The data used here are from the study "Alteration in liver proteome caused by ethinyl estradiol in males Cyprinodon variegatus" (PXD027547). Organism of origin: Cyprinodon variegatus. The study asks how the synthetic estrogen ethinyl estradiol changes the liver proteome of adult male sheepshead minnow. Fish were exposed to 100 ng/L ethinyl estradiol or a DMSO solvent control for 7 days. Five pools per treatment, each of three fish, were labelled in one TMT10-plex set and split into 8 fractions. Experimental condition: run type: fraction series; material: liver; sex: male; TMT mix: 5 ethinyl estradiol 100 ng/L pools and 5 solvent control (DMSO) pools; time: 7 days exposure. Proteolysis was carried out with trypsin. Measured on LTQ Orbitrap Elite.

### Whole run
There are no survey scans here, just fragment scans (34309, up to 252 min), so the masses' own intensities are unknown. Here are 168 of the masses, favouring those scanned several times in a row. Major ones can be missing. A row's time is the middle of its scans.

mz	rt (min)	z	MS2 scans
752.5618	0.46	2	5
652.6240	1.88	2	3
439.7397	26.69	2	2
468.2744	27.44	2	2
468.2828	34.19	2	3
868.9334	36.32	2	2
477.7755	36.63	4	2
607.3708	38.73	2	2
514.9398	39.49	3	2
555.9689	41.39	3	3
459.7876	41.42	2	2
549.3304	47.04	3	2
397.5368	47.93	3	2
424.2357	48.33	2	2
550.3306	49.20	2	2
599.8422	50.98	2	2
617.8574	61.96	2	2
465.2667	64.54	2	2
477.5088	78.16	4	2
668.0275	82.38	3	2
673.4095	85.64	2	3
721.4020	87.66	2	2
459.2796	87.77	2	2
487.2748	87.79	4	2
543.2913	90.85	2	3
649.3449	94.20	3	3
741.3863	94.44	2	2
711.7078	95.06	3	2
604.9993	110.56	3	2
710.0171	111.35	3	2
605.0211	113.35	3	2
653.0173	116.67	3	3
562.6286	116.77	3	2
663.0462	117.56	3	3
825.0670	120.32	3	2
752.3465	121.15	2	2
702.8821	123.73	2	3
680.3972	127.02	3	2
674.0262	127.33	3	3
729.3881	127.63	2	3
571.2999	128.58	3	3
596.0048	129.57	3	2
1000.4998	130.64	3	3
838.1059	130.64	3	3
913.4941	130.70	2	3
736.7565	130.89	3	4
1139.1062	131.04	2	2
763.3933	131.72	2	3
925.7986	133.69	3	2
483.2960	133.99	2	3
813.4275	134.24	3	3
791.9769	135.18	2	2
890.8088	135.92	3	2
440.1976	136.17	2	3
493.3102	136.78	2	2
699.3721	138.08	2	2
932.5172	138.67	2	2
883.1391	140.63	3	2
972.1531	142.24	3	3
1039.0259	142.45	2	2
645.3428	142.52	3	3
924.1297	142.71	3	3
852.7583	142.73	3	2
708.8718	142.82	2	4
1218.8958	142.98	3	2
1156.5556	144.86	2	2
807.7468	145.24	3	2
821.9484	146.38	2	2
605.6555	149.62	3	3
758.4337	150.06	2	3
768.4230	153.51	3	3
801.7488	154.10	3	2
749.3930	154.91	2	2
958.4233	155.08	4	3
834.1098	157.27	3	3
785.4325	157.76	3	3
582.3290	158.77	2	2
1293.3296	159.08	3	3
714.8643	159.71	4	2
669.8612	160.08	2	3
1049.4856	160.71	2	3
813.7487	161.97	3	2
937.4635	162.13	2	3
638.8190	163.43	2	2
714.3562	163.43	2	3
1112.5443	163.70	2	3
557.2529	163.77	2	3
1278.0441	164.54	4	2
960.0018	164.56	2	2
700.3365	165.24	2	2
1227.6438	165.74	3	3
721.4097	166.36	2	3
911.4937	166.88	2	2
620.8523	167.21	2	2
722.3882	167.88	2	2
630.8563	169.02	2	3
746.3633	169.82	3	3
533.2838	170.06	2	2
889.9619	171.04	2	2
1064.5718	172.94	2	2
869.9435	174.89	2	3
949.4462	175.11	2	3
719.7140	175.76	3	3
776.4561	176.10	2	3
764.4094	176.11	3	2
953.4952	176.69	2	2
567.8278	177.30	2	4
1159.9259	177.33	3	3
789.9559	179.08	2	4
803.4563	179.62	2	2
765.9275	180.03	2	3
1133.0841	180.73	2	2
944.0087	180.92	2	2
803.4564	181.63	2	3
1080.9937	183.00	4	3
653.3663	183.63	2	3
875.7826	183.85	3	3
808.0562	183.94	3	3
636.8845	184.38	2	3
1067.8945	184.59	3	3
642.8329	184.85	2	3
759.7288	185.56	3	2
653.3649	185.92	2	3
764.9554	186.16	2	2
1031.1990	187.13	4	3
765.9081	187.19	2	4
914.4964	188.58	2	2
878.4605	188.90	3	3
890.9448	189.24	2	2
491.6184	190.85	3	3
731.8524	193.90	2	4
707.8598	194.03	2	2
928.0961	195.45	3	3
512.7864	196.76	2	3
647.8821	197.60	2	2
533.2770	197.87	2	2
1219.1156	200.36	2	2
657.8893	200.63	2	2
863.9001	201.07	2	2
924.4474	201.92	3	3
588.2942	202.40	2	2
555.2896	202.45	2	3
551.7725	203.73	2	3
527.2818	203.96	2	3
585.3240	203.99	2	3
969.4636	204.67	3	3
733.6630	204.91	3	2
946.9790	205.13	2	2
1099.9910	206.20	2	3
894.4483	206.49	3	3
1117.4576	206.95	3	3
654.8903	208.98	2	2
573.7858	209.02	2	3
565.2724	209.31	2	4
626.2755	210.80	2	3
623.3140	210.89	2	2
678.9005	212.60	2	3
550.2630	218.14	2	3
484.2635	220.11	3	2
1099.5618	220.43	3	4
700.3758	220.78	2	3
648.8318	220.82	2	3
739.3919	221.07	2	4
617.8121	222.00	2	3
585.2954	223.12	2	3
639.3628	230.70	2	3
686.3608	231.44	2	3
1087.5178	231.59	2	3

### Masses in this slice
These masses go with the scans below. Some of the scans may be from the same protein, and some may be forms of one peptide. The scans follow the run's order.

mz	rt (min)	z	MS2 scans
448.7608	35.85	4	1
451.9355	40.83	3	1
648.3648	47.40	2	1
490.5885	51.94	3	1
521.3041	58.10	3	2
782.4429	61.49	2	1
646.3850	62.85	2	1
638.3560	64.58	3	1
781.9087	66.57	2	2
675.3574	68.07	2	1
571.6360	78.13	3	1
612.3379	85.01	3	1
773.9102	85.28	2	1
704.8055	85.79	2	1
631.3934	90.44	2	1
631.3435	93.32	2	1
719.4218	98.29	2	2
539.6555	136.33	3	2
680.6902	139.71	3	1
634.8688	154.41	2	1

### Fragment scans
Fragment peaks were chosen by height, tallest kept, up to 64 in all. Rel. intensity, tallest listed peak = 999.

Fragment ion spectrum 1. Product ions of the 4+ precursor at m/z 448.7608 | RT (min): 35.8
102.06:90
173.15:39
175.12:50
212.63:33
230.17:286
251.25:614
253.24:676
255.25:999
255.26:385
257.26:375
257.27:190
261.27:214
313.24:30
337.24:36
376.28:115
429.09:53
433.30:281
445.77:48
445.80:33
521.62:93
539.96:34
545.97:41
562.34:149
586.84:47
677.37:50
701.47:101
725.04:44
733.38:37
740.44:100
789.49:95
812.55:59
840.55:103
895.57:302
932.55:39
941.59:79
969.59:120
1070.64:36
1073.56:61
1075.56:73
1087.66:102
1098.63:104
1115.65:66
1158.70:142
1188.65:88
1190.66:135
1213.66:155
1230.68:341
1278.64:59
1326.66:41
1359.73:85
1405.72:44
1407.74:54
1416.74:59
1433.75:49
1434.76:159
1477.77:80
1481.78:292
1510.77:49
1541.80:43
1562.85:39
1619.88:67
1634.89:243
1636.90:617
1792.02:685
ID: (tmt)-NK(tmt)REEDEGK(tmt)
ID confidence: 99%
Could also be: none close
Ion assignments:
ion	m/z
imm(E)	102.06
cleaved tag	230.17
y1	376.28
y2	433.30
y3	562.34
y4	677.37
b2	701.47
b3-NH3	840.55
b4-NH3	969.59
a5	1087.66
b5-NH3	1098.63
b5	1115.65
b6-NH3	1213.66
b6	1230.68
b7	1359.73
b8	1416.74
parent	1792.02

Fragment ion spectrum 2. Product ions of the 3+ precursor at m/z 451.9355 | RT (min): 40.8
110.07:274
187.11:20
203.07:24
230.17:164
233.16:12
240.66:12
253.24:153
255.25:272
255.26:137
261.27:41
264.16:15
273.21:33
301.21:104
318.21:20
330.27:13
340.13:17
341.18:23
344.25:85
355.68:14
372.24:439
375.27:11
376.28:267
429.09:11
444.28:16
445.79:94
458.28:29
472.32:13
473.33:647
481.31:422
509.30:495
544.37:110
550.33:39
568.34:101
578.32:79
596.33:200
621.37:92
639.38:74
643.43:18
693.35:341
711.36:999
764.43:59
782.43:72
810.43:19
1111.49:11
ID: (tmt)-AAHSDVAPK(tmt)
ID confidence: 99%
Could also be: none close
Ion assignments:
ion	m/z
imm(H)	110.07
internal SD	203.07
cleaved tag	230.17
a1	273.21
b1	301.21
internal HSD	340.13
a2	344.25
b2	372.24
y1	376.28
y2	473.33
a3	481.31
b3	509.30
y3	544.37
a4	568.34
b4-H2O	578.32
b4	596.33
y4	643.43
b5-H2O	693.35
b5	711.36
a6	782.43
b6	810.43

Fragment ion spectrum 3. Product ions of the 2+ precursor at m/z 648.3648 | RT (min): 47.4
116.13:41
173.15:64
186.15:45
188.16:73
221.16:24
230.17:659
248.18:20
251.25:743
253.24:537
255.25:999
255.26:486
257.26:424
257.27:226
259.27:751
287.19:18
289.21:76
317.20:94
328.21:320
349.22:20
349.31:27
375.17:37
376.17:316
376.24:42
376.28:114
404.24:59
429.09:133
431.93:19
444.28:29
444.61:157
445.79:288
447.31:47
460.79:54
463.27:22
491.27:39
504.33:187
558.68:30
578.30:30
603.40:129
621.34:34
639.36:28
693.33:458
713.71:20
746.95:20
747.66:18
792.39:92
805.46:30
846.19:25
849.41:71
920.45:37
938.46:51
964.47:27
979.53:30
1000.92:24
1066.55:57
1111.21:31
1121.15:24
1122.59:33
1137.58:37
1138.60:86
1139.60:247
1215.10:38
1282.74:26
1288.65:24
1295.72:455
ID: (tmt)-SSSSDVGAK(tmt)
ID confidence: 99%
Could also be: none close
Ion assignments:
ion	m/z
cleaved tag	230.17
a1	289.21
b1	317.20
a2	376.24
y1	376.28
b2	404.24
y2	447.31
a3	463.27
b3	491.27
y3	504.33
b4	578.30
y4	603.40
parent-H2O 2+	639.36
b5	693.33
b6	792.39
y6	805.46
b7	849.41
b8	920.45
y8	979.53
parent	1295.72

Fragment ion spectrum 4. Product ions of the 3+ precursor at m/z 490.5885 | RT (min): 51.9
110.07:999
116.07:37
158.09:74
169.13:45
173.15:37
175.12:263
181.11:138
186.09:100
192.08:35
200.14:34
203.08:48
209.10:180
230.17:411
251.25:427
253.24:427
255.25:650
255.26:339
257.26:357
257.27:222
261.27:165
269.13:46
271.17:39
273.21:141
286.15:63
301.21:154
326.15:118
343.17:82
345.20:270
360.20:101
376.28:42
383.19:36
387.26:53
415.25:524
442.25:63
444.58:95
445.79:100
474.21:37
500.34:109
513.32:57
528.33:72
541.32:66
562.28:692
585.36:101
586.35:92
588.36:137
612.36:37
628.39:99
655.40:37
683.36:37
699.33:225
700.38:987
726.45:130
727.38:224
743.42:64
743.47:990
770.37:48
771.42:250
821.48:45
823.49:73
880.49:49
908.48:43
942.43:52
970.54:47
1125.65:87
ID: (tmt)-ANIGDAHAMGQR
ID confidence: 99%
Could also be: none close
Ion assignments:
ion	m/z
imm(H)	110.07
y1-NH3	158.09
y1	175.12
internal AH-CO	181.11
internal GQ	186.09
internal AM	203.08
internal AH	209.10
cleaved tag	230.17
a1	273.21
y2-NH3	286.15
b1	301.21
y3-NH3	343.17
y3	360.20
a2	387.26
b2	415.25
y4-NH3	474.21
a3	500.34
b3	528.33
y5	562.28
b4	585.36
b5-NH3	683.36
y6	699.33
b5	700.38
a6	743.42
y7	770.37
b6	771.42
a7	880.49
b7	908.48
y9	942.43

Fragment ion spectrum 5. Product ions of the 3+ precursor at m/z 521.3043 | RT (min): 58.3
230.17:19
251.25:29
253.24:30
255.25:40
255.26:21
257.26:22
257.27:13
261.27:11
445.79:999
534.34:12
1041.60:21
ID: (tmt)-SDRPELTSAK(tmt)
ID confidence: 60%
Could also be: something else (40%)
Ion assignments:
ion	m/z
cleaved tag	230.17
y3	534.34

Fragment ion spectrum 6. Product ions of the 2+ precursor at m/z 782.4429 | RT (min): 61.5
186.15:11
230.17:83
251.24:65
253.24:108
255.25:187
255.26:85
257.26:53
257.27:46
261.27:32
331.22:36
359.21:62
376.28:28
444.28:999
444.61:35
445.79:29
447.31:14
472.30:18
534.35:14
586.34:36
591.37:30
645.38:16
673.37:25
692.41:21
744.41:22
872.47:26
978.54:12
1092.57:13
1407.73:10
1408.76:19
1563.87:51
ID: (tmt)-ELNSAQTGSAK(tmt)
ID confidence: 99%
Could also be: none close
Ion assignments:
ion	m/z
cleaved tag	230.17
a1	331.22
b1	359.21
y1	376.28
y2	447.31
b2	472.30
y3	534.35
b3	586.34
y4	591.37
a4	645.38
b4	673.37
y5	692.41
b5	744.41
b6	872.47
y8	978.54
parent	1563.87

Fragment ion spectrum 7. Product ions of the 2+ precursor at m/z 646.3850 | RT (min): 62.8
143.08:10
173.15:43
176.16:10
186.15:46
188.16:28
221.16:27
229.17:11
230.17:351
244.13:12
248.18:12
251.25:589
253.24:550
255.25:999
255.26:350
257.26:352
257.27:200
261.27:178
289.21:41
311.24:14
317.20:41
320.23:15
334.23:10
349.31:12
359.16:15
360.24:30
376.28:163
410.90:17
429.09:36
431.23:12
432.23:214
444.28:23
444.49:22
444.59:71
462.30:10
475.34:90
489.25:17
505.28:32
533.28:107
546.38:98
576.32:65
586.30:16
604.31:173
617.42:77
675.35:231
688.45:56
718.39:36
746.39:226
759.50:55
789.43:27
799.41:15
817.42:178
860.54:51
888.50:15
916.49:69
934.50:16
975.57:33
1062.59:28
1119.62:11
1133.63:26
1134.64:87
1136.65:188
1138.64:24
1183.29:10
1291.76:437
ID: (tmt)-SDTAAAAVK(tmt)
ID confidence: 99%
Could also be: none close
Ion assignments:
ion	m/z
cleaved tag	230.17
internal TAA	244.13
a1	289.21
b1	317.20
internal DTAA	359.16
y1	376.28
b2	432.23
y2	475.34
a3	505.28
b3	533.28
y3	546.38
a4	576.32
b4-H2O	586.30
b4	604.31
y4	617.42
b5	675.35
y5	688.45
a6	718.39
b6	746.39
y6	759.50
a7	789.43
b7-H2O	799.41
b7	817.42
y7	860.54
a8	888.50
b8	916.49
y8	975.57
parent	1291.76

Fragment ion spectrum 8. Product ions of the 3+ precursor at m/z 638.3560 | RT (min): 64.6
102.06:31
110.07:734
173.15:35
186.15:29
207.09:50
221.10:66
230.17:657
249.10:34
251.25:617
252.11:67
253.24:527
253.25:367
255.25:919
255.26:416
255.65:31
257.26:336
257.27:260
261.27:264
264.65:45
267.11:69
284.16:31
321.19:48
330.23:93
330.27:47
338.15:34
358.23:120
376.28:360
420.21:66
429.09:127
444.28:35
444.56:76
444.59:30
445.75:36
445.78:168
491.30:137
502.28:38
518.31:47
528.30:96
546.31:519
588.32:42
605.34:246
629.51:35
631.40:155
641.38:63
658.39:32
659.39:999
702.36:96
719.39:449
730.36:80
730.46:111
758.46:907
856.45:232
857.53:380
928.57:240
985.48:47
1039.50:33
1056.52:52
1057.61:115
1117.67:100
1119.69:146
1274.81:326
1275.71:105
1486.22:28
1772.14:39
ID: (tmt)-QSTLVVAEHNNDK(tmt)
ID confidence: 99%
Could also be: none close
Ion assignments:
ion	m/z
imm(E)	102.06
imm(H)	110.07
cleaved tag	230.17
internal EH-H2O	249.10
internal HN	252.11
internal EH	267.11
a1	330.23
internal AEH	338.15
b1	358.23
y1	376.28
y5-NH3 2+	420.21
y2	491.30
a3	518.31
b3-H2O	528.30
b3	546.31
y3-NH3	588.32
y3	605.34
a4	631.40
b4-H2O	641.38
b4	659.39
y4-NH3	702.36
y4	719.39
a5	730.46
b5	758.46
y5	856.45
b6	857.53
b7	928.57
y7-NH3	1039.50
y7	1056.52
b8	1057.61

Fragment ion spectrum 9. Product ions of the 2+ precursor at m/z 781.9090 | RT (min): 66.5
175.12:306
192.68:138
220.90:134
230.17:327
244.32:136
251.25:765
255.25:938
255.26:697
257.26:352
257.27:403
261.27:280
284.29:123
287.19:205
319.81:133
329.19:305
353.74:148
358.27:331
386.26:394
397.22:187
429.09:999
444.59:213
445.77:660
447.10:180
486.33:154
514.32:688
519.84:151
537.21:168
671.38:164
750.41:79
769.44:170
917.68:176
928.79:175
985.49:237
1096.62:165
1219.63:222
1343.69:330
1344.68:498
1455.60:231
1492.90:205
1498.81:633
ID: (tmt)-GVQPTGEEM(ox)TLR
ID confidence: 90%
Could also be: none close
Ion assignments:
ion	m/z
y1	175.12
cleaved tag	230.17
b1	287.19
a2	358.27
b2	386.26
a3	486.33
b3	514.32
b6	769.44

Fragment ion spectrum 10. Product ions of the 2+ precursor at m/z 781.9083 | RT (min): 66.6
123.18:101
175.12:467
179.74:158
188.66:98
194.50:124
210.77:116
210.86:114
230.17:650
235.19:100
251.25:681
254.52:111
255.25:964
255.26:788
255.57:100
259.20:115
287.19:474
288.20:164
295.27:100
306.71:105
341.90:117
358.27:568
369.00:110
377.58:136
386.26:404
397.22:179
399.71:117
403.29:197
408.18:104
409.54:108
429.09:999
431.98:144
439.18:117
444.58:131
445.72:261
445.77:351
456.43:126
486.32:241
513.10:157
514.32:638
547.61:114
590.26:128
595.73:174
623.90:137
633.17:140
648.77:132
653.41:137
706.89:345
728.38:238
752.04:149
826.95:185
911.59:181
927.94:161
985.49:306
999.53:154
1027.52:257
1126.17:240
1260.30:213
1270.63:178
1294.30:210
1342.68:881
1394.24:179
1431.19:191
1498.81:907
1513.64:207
Same precursor as scan 9 and at about the same time. Shared peaks include that scan's b1, b2, b3 and y1.
ID: (tmt)-GVQPTGEEM(ox)TLR
ID confidence: 99%
Could also be: none close
Ion assignments:
ion	m/z
y1	175.12
cleaved tag	230.17
a1	259.20
b1	287.19
y2	288.20
a2	358.27
b2	386.26
a3	486.32
b3	514.32
y9-CH4SO	985.49
a8	999.53
b8	1027.52

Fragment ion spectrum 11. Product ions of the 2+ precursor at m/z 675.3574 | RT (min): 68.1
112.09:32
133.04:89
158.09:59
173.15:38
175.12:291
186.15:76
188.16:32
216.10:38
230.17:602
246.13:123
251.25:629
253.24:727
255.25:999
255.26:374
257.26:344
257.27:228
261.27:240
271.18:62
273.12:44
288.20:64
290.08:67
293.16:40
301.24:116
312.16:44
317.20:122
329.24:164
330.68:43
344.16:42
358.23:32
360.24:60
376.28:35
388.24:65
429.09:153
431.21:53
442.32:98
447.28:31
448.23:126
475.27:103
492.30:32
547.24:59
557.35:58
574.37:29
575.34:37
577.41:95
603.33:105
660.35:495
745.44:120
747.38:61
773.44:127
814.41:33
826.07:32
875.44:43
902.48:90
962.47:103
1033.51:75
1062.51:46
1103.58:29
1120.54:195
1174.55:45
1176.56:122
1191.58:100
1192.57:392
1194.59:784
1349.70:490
ID: (tmt)-SASQGIEC(cam)IR
ID confidence: 99%
Could also be: none close
Ion assignments:
ion	m/z
imm(R-NH3)	112.09
imm(C(cam))	133.04
y1-NH3	158.09
y1	175.12
cleaved tag	230.17
y2-NH3	271.18
internal SQG	273.12
y2	288.20
b1	317.20
internal ASQG	344.16
a2	360.24
b2	388.24
y3-NH3	431.21
a3	447.28
y3	448.23
b3	475.27
a4	575.34
b4	603.33
b5	660.35
a6	745.44
y6	747.38
b6	773.44
y7	875.44
b7	902.48
y8	962.47
y9	1033.51
b8	1062.51
parent	1349.70

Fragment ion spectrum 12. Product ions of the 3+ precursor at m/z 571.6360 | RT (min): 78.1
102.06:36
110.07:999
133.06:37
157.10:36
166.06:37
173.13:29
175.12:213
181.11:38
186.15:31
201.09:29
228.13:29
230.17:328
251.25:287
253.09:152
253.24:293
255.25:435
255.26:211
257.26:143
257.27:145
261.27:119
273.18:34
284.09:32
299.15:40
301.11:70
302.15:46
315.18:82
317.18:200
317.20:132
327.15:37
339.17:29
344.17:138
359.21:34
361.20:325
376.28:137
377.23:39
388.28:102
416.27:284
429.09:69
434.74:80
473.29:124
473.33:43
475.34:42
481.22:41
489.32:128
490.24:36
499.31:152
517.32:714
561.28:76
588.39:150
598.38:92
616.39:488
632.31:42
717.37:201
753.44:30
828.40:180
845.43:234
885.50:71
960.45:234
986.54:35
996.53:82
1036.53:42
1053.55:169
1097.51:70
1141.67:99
ID: (tmt)-SVTVHDQGVAEWR
ID confidence: 99%
Could also be: none close
Ion assignments:
ion	m/z
imm(E)	102.06
imm(H)	110.07
internal GV	157.10
y1	175.12
internal AE	201.09
internal GVA	228.13
cleaved tag	230.17
internal HD	253.09
internal DQG	301.11
b1	317.20
y2-NH3	344.17
y2	361.20
b5 2+	377.23
a2	388.28
b2	416.27
b6 2+	434.74
a3	489.32
y3	490.24
b3-H2O	499.31
b3	517.32
y4	561.28
a4	588.39
b4-H2O	598.38
b4	616.39
y6	717.37
b5	753.44
y7-NH3	828.40
y7	845.43
y8	960.45
b7	996.53
b8-NH3	1036.53
b8	1053.55
y9	1097.51

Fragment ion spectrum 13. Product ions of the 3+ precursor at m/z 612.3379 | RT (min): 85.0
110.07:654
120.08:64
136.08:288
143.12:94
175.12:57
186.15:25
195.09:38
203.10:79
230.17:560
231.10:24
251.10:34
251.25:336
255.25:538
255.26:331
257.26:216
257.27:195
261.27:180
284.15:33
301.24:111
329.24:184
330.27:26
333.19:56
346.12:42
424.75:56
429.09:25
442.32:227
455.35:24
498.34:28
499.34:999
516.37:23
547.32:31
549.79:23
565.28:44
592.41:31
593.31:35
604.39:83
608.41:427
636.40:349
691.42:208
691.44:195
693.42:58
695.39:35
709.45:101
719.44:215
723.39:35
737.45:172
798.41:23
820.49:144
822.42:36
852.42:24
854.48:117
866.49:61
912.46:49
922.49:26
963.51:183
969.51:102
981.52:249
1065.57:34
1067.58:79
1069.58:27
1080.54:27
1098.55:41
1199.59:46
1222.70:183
ID: (tmt)-VLGHTEDYSK(tmt)VE
ID confidence: 99%
Could also be: none close
Ion assignments:
ion	m/z
imm(H)	110.07
imm(Y)	136.08
internal GH	195.09
internal TE-CO	203.10
cleaved tag	230.17
internal TE	231.10
internal YS	251.10
a1	301.24
b1	329.24
internal TED	346.12
b6-H2O 2+	424.75
b2	442.32
b3	499.34
y3	604.39
a4	608.41
b4	636.40
y4	691.42
a5	709.45
b5-H2O	719.44
internal DYSK(tmt)	723.39
b5	737.45
y5	854.48
b6	866.49
b7-H2O	963.51
y6	969.51
b7	981.52
y7-H2O	1080.54
y7	1098.55
y8	1199.59

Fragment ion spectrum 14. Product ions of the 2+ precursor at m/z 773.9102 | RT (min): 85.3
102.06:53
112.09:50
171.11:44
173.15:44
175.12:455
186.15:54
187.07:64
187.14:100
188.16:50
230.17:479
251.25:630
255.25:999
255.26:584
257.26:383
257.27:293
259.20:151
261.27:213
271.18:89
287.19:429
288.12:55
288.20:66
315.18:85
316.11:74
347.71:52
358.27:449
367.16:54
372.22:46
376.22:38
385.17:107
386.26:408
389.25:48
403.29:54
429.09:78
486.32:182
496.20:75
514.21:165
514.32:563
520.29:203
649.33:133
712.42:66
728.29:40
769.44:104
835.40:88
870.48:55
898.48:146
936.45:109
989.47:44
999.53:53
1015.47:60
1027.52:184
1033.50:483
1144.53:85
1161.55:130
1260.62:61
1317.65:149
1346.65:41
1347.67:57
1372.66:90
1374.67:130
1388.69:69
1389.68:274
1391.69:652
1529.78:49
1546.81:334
Against scan 10, the neutral mass is about 16.00 Da lighter. Recurring here: that scan's b1, b2, b3, b8, y1 and y2.
ID: (tmt)-GVQPTGEEMTLR
ID confidence: 99%
Could also be: none close
Ion assignments:
ion	m/z
imm(E)	102.06
imm(R-NH3)	112.09
y1	175.12
internal GE	187.07
cleaved tag	230.17
a1	259.20
y2-NH3	271.18
b1	287.19
internal TGE	288.12
y2	288.20
internal GEE	316.11
a2	358.27
y3-NH3	372.22
internal PTGE	385.17
b2	386.26
y3	389.25
a3	486.32
internal PTGEE	514.21
b3	514.32
y4	520.29
y5	649.33
b5	712.42
b6	769.44
y7	835.40
a7	870.48
b7	898.48
y8	936.45
a8	999.53
b8	1027.52
y9	1033.50
y10-NH3	1144.53
y10	1161.55
y11	1260.62
parent	1546.81

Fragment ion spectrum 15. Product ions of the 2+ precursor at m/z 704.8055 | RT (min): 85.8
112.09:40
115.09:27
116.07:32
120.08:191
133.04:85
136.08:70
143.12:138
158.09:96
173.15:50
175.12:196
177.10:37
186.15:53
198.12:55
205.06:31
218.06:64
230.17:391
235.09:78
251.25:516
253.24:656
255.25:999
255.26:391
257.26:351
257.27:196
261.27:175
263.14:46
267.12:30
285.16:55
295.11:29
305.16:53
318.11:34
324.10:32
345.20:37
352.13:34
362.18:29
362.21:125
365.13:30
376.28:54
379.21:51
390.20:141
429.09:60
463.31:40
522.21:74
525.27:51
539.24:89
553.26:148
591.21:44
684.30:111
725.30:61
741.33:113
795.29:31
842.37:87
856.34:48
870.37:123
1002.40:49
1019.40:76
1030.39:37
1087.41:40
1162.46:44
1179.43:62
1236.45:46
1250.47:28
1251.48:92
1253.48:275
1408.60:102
ID: (tmt)-C(cam)YMGEC(cam)GFR
ID confidence: 99%
Could also be: none close
Ion assignments:
ion	m/z
imm(R-NH3)	112.09
imm(F)	120.08
imm(C(cam))	133.04
imm(Y)	136.08
y1-NH3	158.09
y1	175.12
cleaved tag	230.17
y2-NH3	305.16
internal MGE	318.11
internal YMG	352.13
y3-NH3	362.18
a1	362.21
internal C(cam)GF	365.13
y3	379.21
b1	390.20
y4-NH3	522.21
a2	525.27
y4	539.24
b2	553.26
b3	684.30
y6	725.30
b4	741.33
a5	842.37
y7	856.34
b5	870.37
a6	1002.40
y8	1019.40
b6	1030.39
parent	1408.60

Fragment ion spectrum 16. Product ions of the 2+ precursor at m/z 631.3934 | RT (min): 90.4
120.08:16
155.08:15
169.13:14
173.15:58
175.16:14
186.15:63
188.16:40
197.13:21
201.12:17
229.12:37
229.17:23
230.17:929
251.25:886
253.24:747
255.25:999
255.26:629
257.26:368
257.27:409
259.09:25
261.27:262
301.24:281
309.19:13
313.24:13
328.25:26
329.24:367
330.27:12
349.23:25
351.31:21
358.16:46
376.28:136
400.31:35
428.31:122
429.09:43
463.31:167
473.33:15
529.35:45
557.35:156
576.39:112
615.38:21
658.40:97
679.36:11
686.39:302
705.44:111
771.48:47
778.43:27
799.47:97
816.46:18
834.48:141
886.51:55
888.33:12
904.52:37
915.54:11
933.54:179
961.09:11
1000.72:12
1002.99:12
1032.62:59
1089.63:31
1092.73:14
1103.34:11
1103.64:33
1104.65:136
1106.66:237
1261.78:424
ID: (tmt)-VVEEISK(tmt)
ID confidence: 99%
Could also be: none close
Ion assignments:
ion	m/z
cleaved tag	230.17
a1	301.24
b1	329.24
internal VEE	358.16
y1	376.28
a2	400.31
b2	428.31
y2	463.31
a3	529.35
b3	557.35
y3	576.39
a4	658.40
b4	686.39
y4	705.44
a5	771.48
b5	799.47
y5-H2O	816.46
y5	834.48
b6	886.51
y6-H2O	915.54
y6	933.54
parent	1261.78

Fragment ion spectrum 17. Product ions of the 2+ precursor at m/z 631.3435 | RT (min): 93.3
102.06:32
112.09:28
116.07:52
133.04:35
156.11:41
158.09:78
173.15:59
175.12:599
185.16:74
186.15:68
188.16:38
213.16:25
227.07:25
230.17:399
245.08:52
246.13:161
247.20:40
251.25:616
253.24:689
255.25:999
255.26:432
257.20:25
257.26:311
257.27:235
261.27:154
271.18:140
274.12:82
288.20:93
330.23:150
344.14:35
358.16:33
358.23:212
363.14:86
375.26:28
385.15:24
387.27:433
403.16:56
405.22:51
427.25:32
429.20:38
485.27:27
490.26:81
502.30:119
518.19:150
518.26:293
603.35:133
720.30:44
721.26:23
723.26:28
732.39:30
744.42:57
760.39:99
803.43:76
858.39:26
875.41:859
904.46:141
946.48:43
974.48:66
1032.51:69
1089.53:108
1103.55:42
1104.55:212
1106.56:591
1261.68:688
ID: (tmt)-QC(cam)IEDVIR
ID confidence: 99%
Could also be: none close
Ion assignments:
ion	m/z
imm(E)	102.06
imm(R-NH3)	112.09
imm(C(cam))	133.04
y1-NH3	158.09
y1	175.12
cleaved tag	230.17
y2-NH3	271.18
y2	288.20
a1	330.23
internal EDV	344.14
internal IED	358.16
b1	358.23
internal C(cam)IE-H2O	385.15
y3	387.27
internal C(cam)IE	403.16
y4-NH3	485.27
a2	490.26
y4	502.30
internal C(cam)IED	518.19
b2	518.26
a3	603.35
a4	732.39
y6	744.42
b4	760.39
b5-NH3	858.39
b5	875.41
y7	904.46
a6	946.48
b6	974.48
parent	1261.68

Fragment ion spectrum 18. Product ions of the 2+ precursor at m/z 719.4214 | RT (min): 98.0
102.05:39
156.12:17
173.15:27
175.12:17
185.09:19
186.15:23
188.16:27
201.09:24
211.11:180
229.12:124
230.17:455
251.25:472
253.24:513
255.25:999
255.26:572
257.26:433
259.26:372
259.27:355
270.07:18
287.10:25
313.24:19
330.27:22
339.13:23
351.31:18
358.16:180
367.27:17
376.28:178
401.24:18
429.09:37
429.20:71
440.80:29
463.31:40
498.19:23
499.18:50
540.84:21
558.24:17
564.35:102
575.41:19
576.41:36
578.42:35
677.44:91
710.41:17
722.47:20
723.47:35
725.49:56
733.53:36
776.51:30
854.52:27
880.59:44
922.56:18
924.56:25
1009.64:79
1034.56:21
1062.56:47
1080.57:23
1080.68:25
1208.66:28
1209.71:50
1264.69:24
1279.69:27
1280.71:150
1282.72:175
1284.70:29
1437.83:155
ID: (ac)-SVEAEFK(tmt)K(tmt)
ID confidence: 99%
Could also be: none close
Ion assignments:
ion	m/z
a1	102.05
b2-H2O	211.11
b2	229.12
cleaved tag	230.17
b3	358.16
y1	376.28
b4	429.20
y5 2+	540.84
b5	558.24
parent-H2O 2+	710.41
y2	733.53
y3	880.59
y4	1009.64
a7	1034.56
b7	1062.56
y5	1080.68
parent	1437.83

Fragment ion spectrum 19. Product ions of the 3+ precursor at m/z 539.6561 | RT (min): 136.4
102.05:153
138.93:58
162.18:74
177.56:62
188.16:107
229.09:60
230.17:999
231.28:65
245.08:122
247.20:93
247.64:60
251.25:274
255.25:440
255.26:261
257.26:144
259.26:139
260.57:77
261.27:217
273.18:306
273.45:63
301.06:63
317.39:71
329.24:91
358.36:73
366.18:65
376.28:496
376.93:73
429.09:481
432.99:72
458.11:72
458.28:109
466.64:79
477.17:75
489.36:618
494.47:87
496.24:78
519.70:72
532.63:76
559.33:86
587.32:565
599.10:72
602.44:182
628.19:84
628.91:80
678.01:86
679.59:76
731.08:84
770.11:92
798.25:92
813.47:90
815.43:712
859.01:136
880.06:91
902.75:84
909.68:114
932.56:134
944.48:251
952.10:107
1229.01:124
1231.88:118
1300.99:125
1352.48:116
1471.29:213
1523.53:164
ID: (tmt)-VEELDEALIK(tmt)
ID confidence: 99%
Could also be: none close
Ion assignments:
ion	m/z
imm(E)	102.05
cleaved tag	230.17
b1	329.24
y1	376.28
b2	458.28
y2	489.36
a3	559.33
b3	587.32
y3	602.44
b5	815.43
b6	944.48

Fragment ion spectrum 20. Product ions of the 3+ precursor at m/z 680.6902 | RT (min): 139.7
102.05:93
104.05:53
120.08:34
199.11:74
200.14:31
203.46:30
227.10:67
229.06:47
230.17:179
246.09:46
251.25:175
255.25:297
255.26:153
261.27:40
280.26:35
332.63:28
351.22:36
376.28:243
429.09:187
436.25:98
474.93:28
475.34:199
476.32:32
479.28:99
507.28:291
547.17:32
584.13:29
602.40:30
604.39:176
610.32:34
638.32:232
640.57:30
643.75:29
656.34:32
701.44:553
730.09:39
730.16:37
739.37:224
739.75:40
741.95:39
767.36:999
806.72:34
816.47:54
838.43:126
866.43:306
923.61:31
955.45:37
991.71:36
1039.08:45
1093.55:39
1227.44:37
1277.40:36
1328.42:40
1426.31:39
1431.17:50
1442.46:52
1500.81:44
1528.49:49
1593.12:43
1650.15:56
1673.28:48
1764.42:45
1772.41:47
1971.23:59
ID: (tmt)-GGYMEVINMDPEVK(tmt)
ID confidence: 99%
Could also be: none close
Ion assignments:
ion	m/z
imm(E)	102.05
imm(M)	104.05
internal PE-CO	199.11
internal PE	227.10
cleaved tag	230.17
internal NM	246.09
y4 2+	351.22
y1	376.28
y2	475.34
a3	479.28
b3	507.28
y3	604.39
a4	610.32
b4	638.32
y4	701.44
a5	739.37
b5	767.36
y5	816.47
a6	838.43
b6	866.43
b8	1093.55

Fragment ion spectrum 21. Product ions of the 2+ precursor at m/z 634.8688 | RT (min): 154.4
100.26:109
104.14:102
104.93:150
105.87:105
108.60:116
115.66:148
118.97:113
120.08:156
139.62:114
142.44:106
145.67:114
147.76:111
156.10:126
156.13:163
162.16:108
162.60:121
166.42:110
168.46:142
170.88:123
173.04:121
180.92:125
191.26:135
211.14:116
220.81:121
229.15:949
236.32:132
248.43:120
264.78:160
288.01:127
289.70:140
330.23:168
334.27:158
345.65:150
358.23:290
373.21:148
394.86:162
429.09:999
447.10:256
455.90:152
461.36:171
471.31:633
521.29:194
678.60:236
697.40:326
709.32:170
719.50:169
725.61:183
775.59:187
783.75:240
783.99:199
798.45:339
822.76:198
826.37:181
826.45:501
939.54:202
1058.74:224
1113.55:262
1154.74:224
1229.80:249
ID: (tmt)-GALPEELTPL
ID confidence: 99%
Could also be: none close
Ion assignments:
ion	m/z
y2-H2O	211.14
y2	229.15
a2	330.23
b2	358.23
b3	471.31
b5	697.40
a6	798.45
b6	826.45
b7	939.54

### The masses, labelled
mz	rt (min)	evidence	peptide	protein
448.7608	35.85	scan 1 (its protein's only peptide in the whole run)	(tmt)-NK(tmt)REEDEGK(tmt)	Sodium/potassium-transporting ATPase subunit beta (A0A3Q2DP49) (rests on one peptide)
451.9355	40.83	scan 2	(tmt)-AAHSDVAPK(tmt)	Very-long-chain (3R)-3-hydroxyacyl-CoA dehydratase (A0A3Q2CZV6)
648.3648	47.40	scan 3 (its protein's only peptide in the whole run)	(tmt)-SSSSDVGAK(tmt)	Sialidase-1 (A0A3Q2CAQ5) (rests on one peptide)
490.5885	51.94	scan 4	(tmt)-ANIGDAHAMGQR	alanine transaminase (A0A3Q2CKY3)
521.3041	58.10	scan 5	(tmt)-SDRPELTSAK(tmt) (uncertain)	Electron transfer flavoprotein subunit alpha (A0A3Q2D5N0), if the peptide is right
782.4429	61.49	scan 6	(tmt)-ELNSAQTGSAK(tmt)	E1 ubiquitin-activating enzyme (A0A3Q2E156)
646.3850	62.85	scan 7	(tmt)-SDTAAAAVK(tmt)	E1 ubiquitin-activating enzyme (A0A3Q2E156)
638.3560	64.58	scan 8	(tmt)-QSTLVVAEHNNDK(tmt)	Electron transfer flavoprotein subunit alpha (A0A3Q2D5N0)
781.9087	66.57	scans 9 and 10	(tmt)-GVQPTGEEM(ox)TLR	E1 ubiquitin-activating enzyme (A0A3Q2E156)
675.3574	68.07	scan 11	(tmt)-SASQGIEC(cam)IR	alanine transaminase (A0A3Q2CKY3)
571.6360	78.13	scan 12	(tmt)-SVTVHDQGVAEWR	E1 ubiquitin-activating enzyme (A0A3Q2E156)
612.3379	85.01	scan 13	(tmt)-VLGHTEDYSK(tmt)VE	Very-long-chain (3R)-3-hydroxyacyl-CoA dehydratase (A0A3Q2CZV6)
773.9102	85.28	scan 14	(tmt)-GVQPTGEEMTLR	E1 ubiquitin-activating enzyme (A0A3Q2E156)
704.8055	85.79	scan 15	(tmt)-C(cam)YMGEC(cam)GFR	alanine transaminase (A0A3Q2CKY3)
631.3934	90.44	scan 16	(tmt)-VVEEISK(tmt)	Electron transfer flavoprotein subunit alpha (A0A3Q2D5N0)
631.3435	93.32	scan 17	(tmt)-QC(cam)IEDVIR	alanine transaminase (A0A3Q2CKY3)
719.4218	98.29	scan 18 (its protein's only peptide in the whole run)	(ac)-SVEAEFK(tmt)K(tmt)	Acyl-CoA binding domain containing 7 (A0A3Q2G8T7) (rests on one peptide)
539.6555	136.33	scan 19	(tmt)-VEELDEALIK(tmt)	E1 ubiquitin-activating enzyme (A0A3Q2E156)
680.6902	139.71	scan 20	(tmt)-GGYMEVINMDPEVK(tmt)	alanine transaminase (A0A3Q2CKY3)
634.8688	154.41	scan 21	(tmt)-GALPEELTPL	Electron transfer flavoprotein subunit alpha (A0A3Q2D5N0)

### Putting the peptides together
- Scans 2 and 13: 2 peptides of Very-long-chain (3R)-3-hydroxyacyl-CoA dehydratase (A0A3Q2CZV6). These scans cover residues 11-19 and 233-244 of its 244 residues.
- Scans 4, 11, 15, 17 and 20: 5 peptides of alanine transaminase (A0A3Q2CKY3). These scans cover residues 569-580, 627-636, 756-763 and 818-840 of its 997 residues.
- Scans 6, 7, 9, 10, 12, 14 and 19: 5 peptides of E1 ubiquitin-activating enzyme (A0A3Q2E156). These scans cover residues 98-110, 364-384, 529-537 and 961-972 of its 1057 residues.
- Scans 8, 16 and 21: 3 peptides of Electron transfer flavoprotein subunit alpha (A0A3Q2D5N0). These scans cover residues 62-74, 105-111 and 128-137 of its 374 residues. Scan 5 may belong here too.